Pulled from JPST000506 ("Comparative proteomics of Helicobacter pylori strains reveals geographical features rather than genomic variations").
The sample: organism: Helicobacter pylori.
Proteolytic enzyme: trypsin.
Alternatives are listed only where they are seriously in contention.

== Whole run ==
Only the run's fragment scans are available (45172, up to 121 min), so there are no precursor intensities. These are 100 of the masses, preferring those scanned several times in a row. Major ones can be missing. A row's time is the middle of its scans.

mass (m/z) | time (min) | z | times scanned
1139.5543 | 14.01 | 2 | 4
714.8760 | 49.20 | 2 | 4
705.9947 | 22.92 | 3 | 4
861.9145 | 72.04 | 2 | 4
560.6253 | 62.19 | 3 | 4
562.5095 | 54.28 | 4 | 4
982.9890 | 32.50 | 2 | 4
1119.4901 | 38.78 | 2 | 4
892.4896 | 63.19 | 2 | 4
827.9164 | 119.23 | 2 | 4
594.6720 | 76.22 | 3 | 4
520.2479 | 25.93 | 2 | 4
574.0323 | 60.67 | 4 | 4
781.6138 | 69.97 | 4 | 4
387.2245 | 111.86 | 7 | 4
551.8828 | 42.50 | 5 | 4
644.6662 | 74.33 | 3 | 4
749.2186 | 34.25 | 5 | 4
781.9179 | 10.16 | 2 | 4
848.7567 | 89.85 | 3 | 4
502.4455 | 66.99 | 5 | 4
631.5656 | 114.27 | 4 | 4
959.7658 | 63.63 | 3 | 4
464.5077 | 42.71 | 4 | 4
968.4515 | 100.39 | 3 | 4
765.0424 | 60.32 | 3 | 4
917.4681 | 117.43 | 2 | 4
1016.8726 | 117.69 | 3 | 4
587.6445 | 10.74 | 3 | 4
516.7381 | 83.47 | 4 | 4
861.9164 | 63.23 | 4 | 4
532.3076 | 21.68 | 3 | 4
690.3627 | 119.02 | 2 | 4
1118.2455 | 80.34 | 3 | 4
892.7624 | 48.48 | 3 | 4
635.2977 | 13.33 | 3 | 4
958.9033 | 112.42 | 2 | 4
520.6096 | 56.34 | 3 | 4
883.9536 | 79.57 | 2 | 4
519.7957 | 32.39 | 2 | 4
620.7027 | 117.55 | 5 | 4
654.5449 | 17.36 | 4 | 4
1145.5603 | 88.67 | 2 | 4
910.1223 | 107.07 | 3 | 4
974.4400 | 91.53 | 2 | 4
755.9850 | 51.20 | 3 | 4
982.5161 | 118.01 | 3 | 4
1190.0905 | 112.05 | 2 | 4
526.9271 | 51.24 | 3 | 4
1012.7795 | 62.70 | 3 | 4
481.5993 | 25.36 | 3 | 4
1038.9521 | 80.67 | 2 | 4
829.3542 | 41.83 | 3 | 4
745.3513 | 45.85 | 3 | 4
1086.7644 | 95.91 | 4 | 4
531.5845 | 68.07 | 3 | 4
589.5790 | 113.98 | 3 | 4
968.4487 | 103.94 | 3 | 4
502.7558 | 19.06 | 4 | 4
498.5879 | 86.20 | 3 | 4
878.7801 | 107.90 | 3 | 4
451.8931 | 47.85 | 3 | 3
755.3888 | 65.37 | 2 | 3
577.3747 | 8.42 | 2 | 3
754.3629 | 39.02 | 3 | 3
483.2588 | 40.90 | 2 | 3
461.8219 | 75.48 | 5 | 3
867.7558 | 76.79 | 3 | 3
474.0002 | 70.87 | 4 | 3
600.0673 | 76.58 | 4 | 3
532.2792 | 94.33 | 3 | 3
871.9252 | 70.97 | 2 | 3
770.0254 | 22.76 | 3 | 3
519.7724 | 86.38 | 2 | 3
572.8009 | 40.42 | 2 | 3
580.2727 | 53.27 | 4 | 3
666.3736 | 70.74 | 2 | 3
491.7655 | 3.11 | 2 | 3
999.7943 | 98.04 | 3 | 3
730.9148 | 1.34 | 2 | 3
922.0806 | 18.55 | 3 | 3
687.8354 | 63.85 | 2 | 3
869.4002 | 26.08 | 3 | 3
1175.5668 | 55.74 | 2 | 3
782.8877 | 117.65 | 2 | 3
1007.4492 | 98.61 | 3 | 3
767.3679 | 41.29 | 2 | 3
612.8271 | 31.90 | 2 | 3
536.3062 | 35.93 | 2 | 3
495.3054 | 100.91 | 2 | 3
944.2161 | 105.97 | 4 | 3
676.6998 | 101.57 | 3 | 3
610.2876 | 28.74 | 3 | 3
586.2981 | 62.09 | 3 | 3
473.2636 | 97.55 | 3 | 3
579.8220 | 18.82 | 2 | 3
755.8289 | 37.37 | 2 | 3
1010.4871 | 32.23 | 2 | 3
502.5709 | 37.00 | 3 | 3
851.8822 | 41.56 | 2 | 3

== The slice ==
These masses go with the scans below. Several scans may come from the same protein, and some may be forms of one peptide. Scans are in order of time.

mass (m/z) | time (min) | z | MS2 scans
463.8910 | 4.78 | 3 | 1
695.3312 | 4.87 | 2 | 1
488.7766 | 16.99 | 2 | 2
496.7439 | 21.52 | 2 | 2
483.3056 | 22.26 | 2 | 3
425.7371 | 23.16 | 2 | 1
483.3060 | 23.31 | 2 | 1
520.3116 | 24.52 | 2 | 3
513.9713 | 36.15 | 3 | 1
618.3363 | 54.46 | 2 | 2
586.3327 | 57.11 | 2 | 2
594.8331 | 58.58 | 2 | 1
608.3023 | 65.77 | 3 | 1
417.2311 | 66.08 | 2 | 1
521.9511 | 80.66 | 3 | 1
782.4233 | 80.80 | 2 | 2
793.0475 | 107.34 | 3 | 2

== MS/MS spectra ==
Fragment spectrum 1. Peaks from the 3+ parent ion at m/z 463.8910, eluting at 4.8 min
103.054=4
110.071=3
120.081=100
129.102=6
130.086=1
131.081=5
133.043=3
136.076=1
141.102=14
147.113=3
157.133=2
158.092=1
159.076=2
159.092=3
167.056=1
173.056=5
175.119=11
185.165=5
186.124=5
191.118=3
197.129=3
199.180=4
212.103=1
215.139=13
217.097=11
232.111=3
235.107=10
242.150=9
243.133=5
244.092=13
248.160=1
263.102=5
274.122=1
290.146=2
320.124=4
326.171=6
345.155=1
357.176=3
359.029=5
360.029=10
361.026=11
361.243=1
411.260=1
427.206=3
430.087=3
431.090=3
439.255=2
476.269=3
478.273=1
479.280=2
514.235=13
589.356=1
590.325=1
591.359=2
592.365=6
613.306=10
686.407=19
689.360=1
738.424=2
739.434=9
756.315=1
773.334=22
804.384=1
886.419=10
Candidate: FDGALIC(cam)VSHDR
P(correct): 99%
Protein: Probable ATP-binding protein YbiT (HK440_03320, A0AAE7AQJ0)
What each peak is: 120.081 = immonium F, 773.334 = y6, 244.092 = internal DGA, 514.235 = y4, 175.119 = y1, 235.107 = a2, 886.419 = y7, 613.306 = y5, 242.150 = internal GAL, 173.056 = internal DG, 263.102 = b2, 320.124 = b3, 110.071 = immonium H, 133.043 = immonium C(cam), 357.176 = internal DGAL, 427.206 = y3, 290.146 = y2, 756.315 = y6-NH3, 158.092 = y1-NH3, 274.122 = internal IC(cam)

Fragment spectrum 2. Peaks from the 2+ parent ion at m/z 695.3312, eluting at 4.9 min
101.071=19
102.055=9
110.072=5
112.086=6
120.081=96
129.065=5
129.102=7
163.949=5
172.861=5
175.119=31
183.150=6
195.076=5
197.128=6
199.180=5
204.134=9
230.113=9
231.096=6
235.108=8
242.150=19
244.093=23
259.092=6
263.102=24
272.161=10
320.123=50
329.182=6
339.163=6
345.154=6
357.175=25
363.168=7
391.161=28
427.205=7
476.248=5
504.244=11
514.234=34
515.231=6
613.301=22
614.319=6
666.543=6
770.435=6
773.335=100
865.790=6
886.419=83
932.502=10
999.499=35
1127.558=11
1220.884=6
The same neutral mass as scan 1, in a different charge state and at about the same time. Shared peaks include scan 1's b2, b3, y1, y3, y4, y5, y6 and y7.
Candidate: FDGALIC(cam)VSHDR
P(correct): 99%
Protein: Probable ATP-binding protein YbiT (HK440_03320, A0AAE7AQJ0)
What each peak is: 773.335 = y6, 120.081 = immonium F, 886.419 = y7, 320.123 = b3, 999.499 = y8, 514.234 = y4, 175.119 = y1, 391.161 = b4, 357.175 = internal DGAL, 263.102 = b2, 244.093 = internal DGA, 613.301 = y5, 242.150 = internal GAL, 101.071 = internal GA-CO, 1127.558 = y10, 504.244 = b5, 235.108 = a2, 363.168 = a4, 427.205 = y3, 112.086 = immonium R-NH3, 110.072 = immonium H, 476.248 = a5, 129.065 = internal GA

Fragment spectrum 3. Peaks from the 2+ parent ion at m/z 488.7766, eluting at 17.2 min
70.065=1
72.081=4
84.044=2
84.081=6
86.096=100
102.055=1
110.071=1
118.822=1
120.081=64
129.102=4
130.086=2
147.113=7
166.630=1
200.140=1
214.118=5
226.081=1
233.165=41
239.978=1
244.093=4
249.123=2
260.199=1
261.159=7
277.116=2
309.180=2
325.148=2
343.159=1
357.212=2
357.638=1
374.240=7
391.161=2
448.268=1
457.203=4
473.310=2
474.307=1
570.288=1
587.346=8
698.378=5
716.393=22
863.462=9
Candidate: LFENVNIK
P(correct): 99%
Protein: Probable ATP-binding protein YbiT (HK440_03320, A0AAE7AQJ0)
What each peak is: 86.096 = immonium L/I, 120.081 = immonium F, 233.165 = a2, 716.393 = y6, 863.462 = y7, 587.346 = y5, 261.159 = b2, 374.240 = y3, 147.113 = y1, 84.081 = immonium K-NH3, 214.118 = internal NV, 698.378 = y6-H2O, 457.203 = internal ENVN, 72.081 = immonium V, 244.093 = internal EN, 129.102 = y1-H2O, 84.044 = immonium E-H2O, 473.310 = y4, 357.212 = y3-NH3, 130.086 = y1-NH3, 391.161 = internal FEN, 325.148 = internal ENV-H2O, 249.123 = internal FE-CO, 277.116 = internal FE, 226.081 = internal EN-H2O, 343.159 = internal ENV, 102.055 = immonium E, 260.199 = y2

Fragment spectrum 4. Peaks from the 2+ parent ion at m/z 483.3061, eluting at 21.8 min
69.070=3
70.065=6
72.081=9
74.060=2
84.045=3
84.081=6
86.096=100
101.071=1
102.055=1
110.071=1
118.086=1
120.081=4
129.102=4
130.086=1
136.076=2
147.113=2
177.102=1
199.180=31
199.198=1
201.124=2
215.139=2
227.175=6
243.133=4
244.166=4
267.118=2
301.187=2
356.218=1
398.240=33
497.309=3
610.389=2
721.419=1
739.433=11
Candidate: IIELVPGPK
P(correct): 99%
Protein: a variant or close relative of Probable ATP-binding protein YbiT (HK440_03320, A0AAE7AQJ0)
What each peak is: 86.096 = immonium L/I, 398.240 = y4, 199.180 = a2, 739.433 = y7, 72.081 = immonium V, 227.175 = b2, 70.065 = immonium P, 84.081 = immonium K-NH3, 244.166 = y2, 129.102 = y1-H2O, 243.133 = internal IE, 84.045 = immonium E-H2O, 497.309 = y5, 301.187 = y3, 610.389 = y6, 147.113 = y1, 215.139 = internal IE-CO, 356.218 = b3, 102.055 = immonium E, 721.419 = y7-H2O, 130.086 = y1-NH3

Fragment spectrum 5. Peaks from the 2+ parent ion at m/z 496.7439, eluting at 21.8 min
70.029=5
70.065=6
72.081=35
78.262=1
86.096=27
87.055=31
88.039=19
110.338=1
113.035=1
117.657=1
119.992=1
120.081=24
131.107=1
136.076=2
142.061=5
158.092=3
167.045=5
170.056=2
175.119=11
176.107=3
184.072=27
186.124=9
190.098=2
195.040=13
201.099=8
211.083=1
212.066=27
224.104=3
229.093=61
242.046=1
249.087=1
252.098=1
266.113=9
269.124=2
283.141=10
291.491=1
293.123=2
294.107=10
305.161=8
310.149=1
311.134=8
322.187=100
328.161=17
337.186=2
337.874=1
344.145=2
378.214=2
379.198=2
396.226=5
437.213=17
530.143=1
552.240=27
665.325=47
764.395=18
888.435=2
Candidate: NNVIDDFR
P(correct): 99%
Protein: Hop family outer membrane protein HopG (hopG, A0AAE7AN09)
What each peak is: 322.187 = y2, 229.093 = b2, 665.325 = y5, 72.081 = immonium V, 87.055 = a1, 212.066 = b2-NH3, 552.240 = y4, 86.096 = immonium L/I, 120.081 = immonium F, 88.039 = immonium D, 764.395 = y6, 437.213 = y3, 328.161 = b3, 175.119 = y1, 305.161 = y2-NH3, 201.099 = a2, 311.134 = b3-NH3, 158.092 = y1-NH3, 344.145 = internal IDD, 211.083 = b2-H2O, 310.149 = b3-H2O

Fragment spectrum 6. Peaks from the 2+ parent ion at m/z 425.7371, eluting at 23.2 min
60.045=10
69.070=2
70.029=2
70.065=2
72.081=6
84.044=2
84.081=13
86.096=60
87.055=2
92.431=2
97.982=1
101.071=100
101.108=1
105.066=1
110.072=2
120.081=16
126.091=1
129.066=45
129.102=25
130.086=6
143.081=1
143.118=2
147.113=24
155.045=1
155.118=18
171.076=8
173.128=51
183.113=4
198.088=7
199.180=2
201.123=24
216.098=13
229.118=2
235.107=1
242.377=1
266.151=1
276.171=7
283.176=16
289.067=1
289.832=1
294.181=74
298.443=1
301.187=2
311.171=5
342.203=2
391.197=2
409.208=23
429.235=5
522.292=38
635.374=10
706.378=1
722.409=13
Candidate: GASIIDFK
P(correct): 99%
Protein: Probable ATP-binding protein YbiT (HK440_03320, A0AAE7AQJ0)
What each peak is: 101.071 = a2, 294.181 = y2, 86.096 = immonium L/I, 173.128 = internal SI-CO, 129.066 = b2, 522.292 = y4, 129.102 = y1-H2O, 201.123 = internal SI, 147.113 = y1, 409.208 = y3, 120.081 = immonium F, 722.409 = y6, 84.081 = immonium K-NH3, 216.098 = b3, 60.045 = immonium S, 635.374 = y5, 198.088 = b3-H2O, 276.171 = y2-H2O, 130.086 = y1-NH3, 429.235 = internal SIID, 311.171 = b4-H2O, 183.113 = internal SI-H2O, 342.203 = internal IID, 229.118 = internal ID, 391.197 = y3-H2O, 101.108 = immonium K

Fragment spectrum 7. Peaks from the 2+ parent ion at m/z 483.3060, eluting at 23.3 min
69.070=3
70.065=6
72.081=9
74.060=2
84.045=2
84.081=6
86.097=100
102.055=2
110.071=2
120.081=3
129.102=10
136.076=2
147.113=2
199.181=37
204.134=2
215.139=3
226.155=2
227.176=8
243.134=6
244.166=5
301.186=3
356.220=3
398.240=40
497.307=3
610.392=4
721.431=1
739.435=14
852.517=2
Same precursor as scan 4, but 2 min later. Recurring here: that scan's b3, y1, y2, y3, y4, y5, y6 and y7.
Candidate: IIELVPGPK
P(correct): 99%
Protein: a variant or close relative of Probable ATP-binding protein YbiT (HK440_03320, A0AAE7AQJ0)
What each peak is: 86.097 = immonium L/I, 398.240 = y4, 199.181 = a2, 739.435 = y7, 129.102 = y1-H2O, 72.081 = immonium V, 227.176 = b2, 70.065 = immonium P, 243.134 = internal IE, 84.081 = immonium K-NH3, 244.166 = y2, 610.392 = y6, 497.307 = y5, 301.186 = y3, 215.139 = internal IE-CO, 356.220 = b3, 147.113 = y1, 852.517 = y8, 84.045 = immonium E-H2O, 226.155 = y2-H2O, 102.055 = immonium E, 721.431 = y7-H2O

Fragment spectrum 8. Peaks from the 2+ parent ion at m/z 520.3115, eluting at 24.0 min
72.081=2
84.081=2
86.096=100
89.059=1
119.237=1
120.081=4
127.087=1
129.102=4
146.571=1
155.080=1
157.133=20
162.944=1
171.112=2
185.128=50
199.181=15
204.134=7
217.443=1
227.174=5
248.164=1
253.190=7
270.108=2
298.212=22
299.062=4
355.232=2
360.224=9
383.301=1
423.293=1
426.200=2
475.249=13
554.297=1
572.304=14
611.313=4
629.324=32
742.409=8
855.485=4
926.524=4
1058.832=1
Candidate: IALIGPN(deam)GVGK
P(correct): 99%
Protein: Probable ATP-binding protein YbiT (HK440_03320, A0AAE7AQJ0)
What each peak is: 86.096 = immonium L/I, 185.128 = b2, 629.324 = y7, 298.212 = b3, 157.133 = a2, 199.181 = internal LI-CO, 572.304 = y6, 475.249 = y5, 360.224 = y4, 742.409 = y8, 204.134 = y2, 227.174 = internal LI, 855.485 = y9, 129.102 = y1-H2O, 926.524 = y10, 426.200 = internal PN(deam)GVG, 84.081 = immonium K-NH3, 355.232 = internal ALIG, 72.081 = immonium V, 171.112 = internal IG, 270.108 = internal GPN(deam), 127.087 = internal GP-CO, 155.080 = internal GP

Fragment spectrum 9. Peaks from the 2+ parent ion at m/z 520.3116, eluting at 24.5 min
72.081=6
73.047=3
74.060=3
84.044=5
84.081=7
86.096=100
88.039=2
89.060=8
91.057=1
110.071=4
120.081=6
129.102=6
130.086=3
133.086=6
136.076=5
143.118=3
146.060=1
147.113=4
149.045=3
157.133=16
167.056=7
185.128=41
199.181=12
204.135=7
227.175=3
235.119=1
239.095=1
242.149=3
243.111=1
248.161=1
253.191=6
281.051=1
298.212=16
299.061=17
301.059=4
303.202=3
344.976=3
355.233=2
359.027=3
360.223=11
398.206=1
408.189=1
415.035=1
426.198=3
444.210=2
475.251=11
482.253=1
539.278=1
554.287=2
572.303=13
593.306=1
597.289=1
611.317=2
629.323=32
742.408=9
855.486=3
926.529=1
Same precursor as scan 8. Shared peaks include scan 8's y2, y4, y5, y6, y7, y8, y9 and y10.
Candidate: IALIGPN(deam)GVGK
P(correct): 99%
Protein: Probable ATP-binding protein YbiT (HK440_03320, A0AAE7AQJ0)
What each peak is: 86.096 = immonium L/I, 185.128 = b2, 629.323 = y7, 157.133 = a2, 298.212 = b3, 572.303 = y6, 199.181 = internal LI-CO, 475.251 = y5, 360.223 = y4, 742.408 = y8, 84.081 = immonium K-NH3, 204.135 = y2, 129.102 = y1-H2O, 72.081 = immonium V, 147.113 = y1, 130.086 = y1-NH3, 855.486 = y9, 303.202 = y3, 227.175 = internal LI, 426.198 = internal PN(deam)GVG, 355.233 = internal ALIG, 926.529 = y10

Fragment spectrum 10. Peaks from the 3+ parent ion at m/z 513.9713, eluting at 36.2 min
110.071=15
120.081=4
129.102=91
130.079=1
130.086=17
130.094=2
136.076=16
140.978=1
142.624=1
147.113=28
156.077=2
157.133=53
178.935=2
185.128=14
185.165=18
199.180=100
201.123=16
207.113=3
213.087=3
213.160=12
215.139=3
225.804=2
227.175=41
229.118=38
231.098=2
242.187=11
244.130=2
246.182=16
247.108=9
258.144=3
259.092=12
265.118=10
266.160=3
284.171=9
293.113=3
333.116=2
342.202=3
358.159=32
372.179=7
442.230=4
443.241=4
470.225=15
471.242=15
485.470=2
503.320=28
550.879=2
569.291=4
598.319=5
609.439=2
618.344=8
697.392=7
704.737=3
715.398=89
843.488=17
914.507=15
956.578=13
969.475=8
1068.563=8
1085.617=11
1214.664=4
Candidate: ILVEELKPDTGVVK
P(correct): 99%
Protein: Probable ATP-binding protein YbiT (HK440_03320, A0AAE7AQJ0)
What each peak is: 199.180 = a2, 129.102 = y1-H2O, 715.398 = y7, 227.175 = b2, 229.118 = internal VE, 358.159 = internal VEE, 503.320 = y5, 147.113 = y1, 185.165 = internal LV-CO, 843.488 = y8, 130.086 = y1-NH3, 246.182 = y2, 201.123 = internal VE-CO, 471.242 = internal LVEE, 470.225 = internal PDTGV, 956.578 = y9, 213.160 = internal LV, 259.092 = internal EE, 242.187 = internal LK, 1085.617 = y10, 618.344 = y6, 697.392 = b13++, 1214.664 = y11, 569.291 = internal PDTGVV, 442.230 = internal KPDT, 342.202 = internal LVE, 258.144 = internal TGV, 213.087 = internal PD, 231.098 = internal EE-CO

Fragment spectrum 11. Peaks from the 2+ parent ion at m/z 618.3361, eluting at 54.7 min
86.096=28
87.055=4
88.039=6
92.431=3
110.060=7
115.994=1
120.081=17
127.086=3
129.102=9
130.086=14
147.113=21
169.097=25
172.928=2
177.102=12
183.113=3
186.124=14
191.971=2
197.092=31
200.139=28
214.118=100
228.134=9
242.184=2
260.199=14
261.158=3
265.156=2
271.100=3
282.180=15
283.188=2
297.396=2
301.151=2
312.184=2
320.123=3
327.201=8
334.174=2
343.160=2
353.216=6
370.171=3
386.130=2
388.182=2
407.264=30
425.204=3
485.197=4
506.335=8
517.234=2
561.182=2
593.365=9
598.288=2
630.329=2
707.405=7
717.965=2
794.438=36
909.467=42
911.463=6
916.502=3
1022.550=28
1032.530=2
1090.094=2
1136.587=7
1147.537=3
Candidate: VNLDSNSVFLK
P(correct): 99%
Protein: Hop family outer membrane protein HopG (hopG, A0AAE7AN09)
What each peak is: 214.118 = b2, 909.467 = y8, 794.438 = y7, 197.092 = b2-NH3, 407.264 = y3, 86.096 = immonium L/I, 200.139 = internal NL-CO, 1022.550 = y9, 147.113 = y1, 120.081 = immonium F, 186.124 = a2, 130.086 = y1-NH3, 260.199 = y2, 593.365 = y5, 228.134 = internal NL, 129.102 = y1-H2O, 506.335 = y4, 327.201 = b3, 707.405 = y6, 1136.587 = y10, 88.039 = immonium D, 87.055 = immonium N, 425.204 = b4-NH3, 261.158 = internal FL, 334.174 = internal SVF, 343.160 = internal NLD, 242.184 = y2-H2O, 301.151 = internal NSV, 388.182 = internal SNSV

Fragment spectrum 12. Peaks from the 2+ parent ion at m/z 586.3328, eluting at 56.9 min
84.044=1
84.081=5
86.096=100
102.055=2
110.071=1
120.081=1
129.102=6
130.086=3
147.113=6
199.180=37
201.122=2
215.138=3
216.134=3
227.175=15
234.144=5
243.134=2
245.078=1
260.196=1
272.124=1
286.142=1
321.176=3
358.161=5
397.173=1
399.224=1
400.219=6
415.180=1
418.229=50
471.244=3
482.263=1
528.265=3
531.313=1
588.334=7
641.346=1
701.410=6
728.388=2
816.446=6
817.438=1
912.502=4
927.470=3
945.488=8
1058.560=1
Candidate: ILEDLGIPSSK
P(correct): 99%
Protein: Probable ATP-binding protein YbiT (HK440_03320, A0AAE7AQJ0)
What each peak is: 86.096 = immonium L/I, 418.229 = y4, 199.180 = a2, 227.175 = b2, 945.488 = y9, 588.334 = y6, 400.219 = y4-H2O, 147.113 = y1, 816.446 = y8, 129.102 = y1-H2O, 358.161 = internal LED, 84.081 = immonium K-NH3, 234.144 = y2, 321.176 = y3, 215.138 = internal LE-CO, 471.244 = b4, 130.086 = y1-NH3, 216.134 = y2-H2O, 927.470 = y9-H2O, 243.134 = internal LE, 102.055 = immonium E, 415.180 = internal EDLG, 641.346 = b6, 399.224 = internal DLGI, 531.313 = y5, 245.078 = internal ED, 272.124 = internal PSS, 84.044 = immonium E-H2O

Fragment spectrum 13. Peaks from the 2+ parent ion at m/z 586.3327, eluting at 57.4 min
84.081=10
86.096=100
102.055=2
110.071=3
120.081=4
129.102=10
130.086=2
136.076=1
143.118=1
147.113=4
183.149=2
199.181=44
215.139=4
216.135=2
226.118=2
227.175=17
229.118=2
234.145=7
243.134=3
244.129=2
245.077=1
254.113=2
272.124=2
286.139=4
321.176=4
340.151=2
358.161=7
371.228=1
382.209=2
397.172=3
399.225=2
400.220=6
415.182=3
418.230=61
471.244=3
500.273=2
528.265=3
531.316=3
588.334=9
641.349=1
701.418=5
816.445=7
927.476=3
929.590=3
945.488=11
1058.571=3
Same precursor as scan 12. Shared peaks include scan 12's y1, y2, y3, y4, y5, y6, y8 and y9.
Candidate: ILEDLGIPSSK
P(correct): 99%
Protein: Probable ATP-binding protein YbiT (HK440_03320, A0AAE7AQJ0)
What each peak is: 86.096 = immonium L/I, 418.230 = y4, 199.181 = a2, 227.175 = b2, 945.488 = y9, 129.102 = y1-H2O, 84.081 = immonium K-NH3, 588.334 = y6, 816.445 = y8, 358.161 = internal LED, 234.145 = y2, 400.220 = y4-H2O, 701.418 = y7, 321.176 = y3, 215.139 = internal LE-CO, 147.113 = y1, 286.139 = internal DLG, 415.182 = internal EDLG, 243.134 = internal LE, 531.316 = y5, 471.244 = b4, 1058.571 = y10, 927.476 = y9-H2O, 102.055 = immonium E, 130.086 = y1-NH3, 272.124 = internal PSS, 216.135 = y2-H2O, 340.151 = internal LED-H2O, 254.113 = internal PSS-H2O, 229.118 = internal DL, 399.225 = internal DLGI, 641.349 = b6, 245.077 = internal ED

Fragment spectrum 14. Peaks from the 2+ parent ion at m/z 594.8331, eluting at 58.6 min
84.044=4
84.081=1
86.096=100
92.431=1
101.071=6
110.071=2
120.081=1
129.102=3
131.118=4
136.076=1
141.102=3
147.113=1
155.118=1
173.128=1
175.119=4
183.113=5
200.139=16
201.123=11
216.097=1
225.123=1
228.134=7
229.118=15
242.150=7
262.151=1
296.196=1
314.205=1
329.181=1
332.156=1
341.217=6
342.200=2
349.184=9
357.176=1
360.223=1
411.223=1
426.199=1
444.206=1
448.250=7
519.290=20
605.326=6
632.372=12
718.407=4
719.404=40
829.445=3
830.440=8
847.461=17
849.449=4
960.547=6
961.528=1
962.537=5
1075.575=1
Candidate: LDIQSLAVSSR
P(correct): 99%
Protein: Probable ATP-binding protein YbiT (HK440_03320, A0AAE7AQJ0)
What each peak is: 86.096 = immonium L/I, 719.404 = y7, 519.290 = y5, 847.461 = y8, 229.118 = b2, 632.372 = y6, 201.123 = a2, 349.184 = y3, 830.440 = y8-NH3, 242.150 = internal IQ, 448.250 = y4, 960.547 = y9, 101.071 = immonium Q, 84.044 = immonium Q-NH3, 175.119 = y1, 829.445 = y8-H2O, 342.200 = b3, 357.176 = internal DIQ, 332.156 = y3-NH3, 1075.575 = y10, 329.181 = internal IQS, 314.205 = a3, 216.097 = internal QS, 444.206 = internal DIQS, 262.151 = y2

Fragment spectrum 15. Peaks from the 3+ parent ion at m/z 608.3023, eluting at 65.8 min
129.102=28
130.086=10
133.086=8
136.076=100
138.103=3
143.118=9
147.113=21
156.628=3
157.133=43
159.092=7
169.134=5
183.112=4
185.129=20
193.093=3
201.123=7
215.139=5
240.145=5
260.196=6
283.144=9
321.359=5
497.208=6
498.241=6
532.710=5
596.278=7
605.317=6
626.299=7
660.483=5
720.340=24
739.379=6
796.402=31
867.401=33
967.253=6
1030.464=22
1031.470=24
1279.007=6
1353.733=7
Candidate: SSQHGVINGFGIQMGYK
P(correct): 90%
Protein: Hop family outer membrane protein HopG (hopG, A0AAE7AN09)
What each peak is: 136.076 = immonium Y, 796.402 = y7, 129.102 = y1-H2O, 720.340 = b14-NH3++, 147.113 = y1, 130.086 = y1-NH3, 626.299 = y5, 596.278 = b6, 739.379 = y6, 497.208 = b5, 498.241 = y4

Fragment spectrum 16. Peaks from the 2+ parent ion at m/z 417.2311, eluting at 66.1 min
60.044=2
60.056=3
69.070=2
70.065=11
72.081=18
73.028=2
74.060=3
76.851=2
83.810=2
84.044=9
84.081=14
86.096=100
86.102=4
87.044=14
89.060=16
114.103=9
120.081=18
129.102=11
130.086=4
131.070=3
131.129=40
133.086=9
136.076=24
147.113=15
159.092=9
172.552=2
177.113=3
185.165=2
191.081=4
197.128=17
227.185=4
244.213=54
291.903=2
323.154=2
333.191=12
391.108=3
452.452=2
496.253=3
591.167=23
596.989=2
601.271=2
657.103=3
Candidate: unknown

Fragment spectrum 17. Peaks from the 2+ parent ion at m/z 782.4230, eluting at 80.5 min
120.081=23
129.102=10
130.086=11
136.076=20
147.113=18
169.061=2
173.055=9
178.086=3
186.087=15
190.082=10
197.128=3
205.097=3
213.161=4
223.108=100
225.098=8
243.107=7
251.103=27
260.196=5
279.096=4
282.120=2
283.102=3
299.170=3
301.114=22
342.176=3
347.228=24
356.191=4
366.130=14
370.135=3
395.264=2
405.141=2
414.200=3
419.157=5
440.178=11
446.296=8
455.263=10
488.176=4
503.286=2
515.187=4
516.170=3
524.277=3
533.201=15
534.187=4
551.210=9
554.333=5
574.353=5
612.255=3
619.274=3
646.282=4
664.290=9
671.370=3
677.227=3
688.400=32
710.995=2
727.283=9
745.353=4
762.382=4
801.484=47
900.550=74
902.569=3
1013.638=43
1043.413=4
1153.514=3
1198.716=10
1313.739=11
Candidate: SYDGQIVLNQVSLK
P(correct): 99%
Protein: Probable ATP-binding protein YbiT (HK440_03320, A0AAE7AQJ0)
What each peak is: 223.108 = a2, 900.550 = y8, 801.484 = y7, 1013.638 = y9, 688.400 = y6, 251.103 = b2, 347.228 = y3, 301.114 = internal DGQ, 136.076 = immonium Y, 147.113 = y1, 533.201 = b5-H2O, 186.087 = internal GQ, 366.130 = b3, 130.086 = y1-NH3, 1313.739 = y12, 455.263 = internal VLNQ, 129.102 = y1-H2O, 1198.716 = y11, 551.210 = b5, 664.290 = b6, 173.055 = internal DG, 446.296 = y4, 243.107 = internal NQ, 260.196 = y2, 574.353 = y5, 745.353 = b7-H2O, 534.187 = b5-NH3, 279.096 = internal YD, 356.191 = internal LNQ, 646.282 = b6-H2O, 213.161 = internal IV, 414.200 = internal DGQI, 342.176 = internal NQV, 299.170 = internal GQI, 671.370 = y6-NH3, 405.141 = b4-H2O

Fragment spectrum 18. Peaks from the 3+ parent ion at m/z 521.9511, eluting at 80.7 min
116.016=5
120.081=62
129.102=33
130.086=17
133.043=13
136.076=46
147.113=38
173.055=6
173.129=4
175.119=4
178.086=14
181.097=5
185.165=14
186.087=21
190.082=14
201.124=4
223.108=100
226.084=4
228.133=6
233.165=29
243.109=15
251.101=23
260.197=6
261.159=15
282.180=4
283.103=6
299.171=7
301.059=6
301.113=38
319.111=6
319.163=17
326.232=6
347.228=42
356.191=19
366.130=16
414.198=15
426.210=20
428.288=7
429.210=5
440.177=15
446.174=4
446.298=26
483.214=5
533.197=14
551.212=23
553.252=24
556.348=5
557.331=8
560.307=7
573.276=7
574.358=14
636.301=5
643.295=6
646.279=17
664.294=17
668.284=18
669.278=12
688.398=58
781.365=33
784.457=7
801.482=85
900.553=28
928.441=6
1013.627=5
The same neutral mass as scan 17, in a different charge state and at about the same time. Recurring here: that scan's y2, y3, y4, y5, y6, y7, y8 and y9.
Candidate: SYDGQIVLNQVSLK
P(correct): 99%
Protein: Probable ATP-binding protein YbiT (HK440_03320, A0AAE7AQJ0)
What each peak is: 223.108 = a2, 801.482 = y7, 688.398 = y6, 136.076 = immonium Y, 347.228 = y3, 147.113 = y1, 301.113 = internal DGQ, 129.102 = y1-H2O, 900.553 = y8, 446.298 = y4, 251.101 = b2, 551.212 = b5, 186.087 = internal GQ, 356.191 = internal LNQ, 130.086 = y1-NH3, 664.294 = b6, 646.279 = b6-H2O, 366.130 = b3, 414.198 = internal DGQI, 243.109 = internal NQ, 533.197 = b5-H2O, 574.358 = y5, 557.331 = y5-NH3, 299.171 = internal GQI, 428.288 = y4-H2O, 784.457 = y7-NH3, 228.133 = internal LN, 260.197 = y2, 173.055 = internal DG, 1013.627 = y9, 636.301 = a6, 556.348 = y5-H2O, 429.210 = internal NQVS, 201.124 = internal SL, 173.129 = internal SL-CO
Probably co-isolated: IFIDAC(cam)FR (2+, m/z 521.26): 175.119 = y1, 261.159 = b2, 553.252 = y4, 560.307 = b5, 668.284 = y5, 781.365 = y6

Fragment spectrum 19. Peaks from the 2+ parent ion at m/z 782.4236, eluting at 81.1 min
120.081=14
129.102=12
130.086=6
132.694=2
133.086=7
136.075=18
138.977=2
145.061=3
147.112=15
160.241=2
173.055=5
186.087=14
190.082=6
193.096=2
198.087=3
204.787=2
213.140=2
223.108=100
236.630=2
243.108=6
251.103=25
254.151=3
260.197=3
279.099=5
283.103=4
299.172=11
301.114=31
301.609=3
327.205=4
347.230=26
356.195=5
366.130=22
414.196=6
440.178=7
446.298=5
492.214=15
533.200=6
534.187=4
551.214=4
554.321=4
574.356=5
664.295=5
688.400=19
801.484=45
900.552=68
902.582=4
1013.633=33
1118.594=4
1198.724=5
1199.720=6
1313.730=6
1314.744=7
Same neutral mass as scan 18, in a different charge state and at about the same time. Shared peaks include scan 18's y2, y3, y4, y5, y6, y7, y8 and y9.
Candidate: SYDGQIVLNQVSLK
P(correct): 99%
Protein: Probable ATP-binding protein YbiT (HK440_03320, A0AAE7AQJ0)
What each peak is: 223.108 = a2, 900.552 = y8, 801.484 = y7, 1013.633 = y9, 301.114 = internal DGQ, 347.230 = y3, 251.103 = b2, 366.130 = b3, 688.400 = y6, 136.075 = immonium Y, 147.112 = y1, 186.087 = internal GQ, 129.102 = y1-H2O, 299.172 = internal GQI, 414.196 = internal DGQI, 130.086 = y1-NH3, 1199.720 = y11 iso1, 243.108 = internal NQ, 533.200 = b5-H2O, 356.195 = internal LNQ, 446.298 = y4, 279.099 = internal YD, 574.356 = y5, 1198.724 = y11, 664.295 = b6, 173.055 = internal DG, 551.214 = b5, 534.187 = b5-NH3, 327.205 = internal VLN, 260.197 = y2, 145.061 = internal DG-CO

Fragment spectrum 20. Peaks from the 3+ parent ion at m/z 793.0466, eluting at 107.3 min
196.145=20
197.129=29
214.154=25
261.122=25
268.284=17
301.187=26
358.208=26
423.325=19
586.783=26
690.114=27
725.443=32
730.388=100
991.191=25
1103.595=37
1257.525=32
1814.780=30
Candidate: QLGGM(ox)LNHYDEPYLPQFGPGK
P(correct): 60%
Protein: a variant or close relative of Hop family outer membrane protein HopG (hopG, A0AAE7AN09), if the peptide is right
What each peak is: 730.388 = y7, 1103.595 = y10, 1257.525 = b11-NH3, 301.187 = y3, 358.208 = y4, 261.122 = internal PY, 214.154 = a2

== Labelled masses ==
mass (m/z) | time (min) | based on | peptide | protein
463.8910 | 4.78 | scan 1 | FDGALIC(cam)VSHDR | Probable ATP-binding protein YbiT (A0AAE7AQJ0)
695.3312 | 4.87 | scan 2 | FDGALIC(cam)VSHDR | Probable ATP-binding protein YbiT (A0AAE7AQJ0)
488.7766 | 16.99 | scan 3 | LFENVNIK | Probable ATP-binding protein YbiT (A0AAE7AQJ0)
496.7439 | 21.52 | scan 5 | NNVIDDFR | hopG
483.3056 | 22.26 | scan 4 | IIELVPGPK | a variant or close relative of Probable ATP-binding protein YbiT (A0AAE7AQJ0)
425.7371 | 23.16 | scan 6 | GASIIDFK | Probable ATP-binding protein YbiT (A0AAE7AQJ0)
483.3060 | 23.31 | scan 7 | IIELVPGPK | a variant or close relative of Probable ATP-binding protein YbiT (A0AAE7AQJ0)
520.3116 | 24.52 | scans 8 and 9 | IALIGPN(deam)GVGK | Probable ATP-binding protein YbiT (A0AAE7AQJ0)
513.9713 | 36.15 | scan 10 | ILVEELKPDTGVVK | Probable ATP-binding protein YbiT (A0AAE7AQJ0)
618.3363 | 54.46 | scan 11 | VNLDSNSVFLK | hopG
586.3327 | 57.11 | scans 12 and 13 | ILEDLGIPSSK | Probable ATP-binding protein YbiT (A0AAE7AQJ0)
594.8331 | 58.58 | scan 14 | LDIQSLAVSSR | Probable ATP-binding protein YbiT (A0AAE7AQJ0)
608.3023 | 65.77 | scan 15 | SSQHGVINGFGIQMGYK | hopG
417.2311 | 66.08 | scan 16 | unknown | -
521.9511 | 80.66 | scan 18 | SYDGQIVLNQVSLK | Probable ATP-binding protein YbiT (A0AAE7AQJ0)
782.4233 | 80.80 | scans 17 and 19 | SYDGQIVLNQVSLK | Probable ATP-binding protein YbiT (A0AAE7AQJ0)
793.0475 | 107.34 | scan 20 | QLGGM(ox)LNHYDEPYLPQFGPGK (uncertain) | a variant or close relative of hopG, if the peptide is right

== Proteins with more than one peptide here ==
- Scans 1, 2, 3, 4, 6, 7, 8, 9, 10, 12, 13, 14, 17, 18 and 19: 9 peptides of Probable ATP-binding protein YbiT (HK440_03320, A0AAE7AQJ0) or of its close relatives.
- Scans 5, 11 and 15: 3 peptides of Hop family outer membrane protein HopG (hopG, A0AAE7AN09). These scans cover residues 73-80, 209-219 and 294-310 of its 472 residues. Scan 20 may belong here too.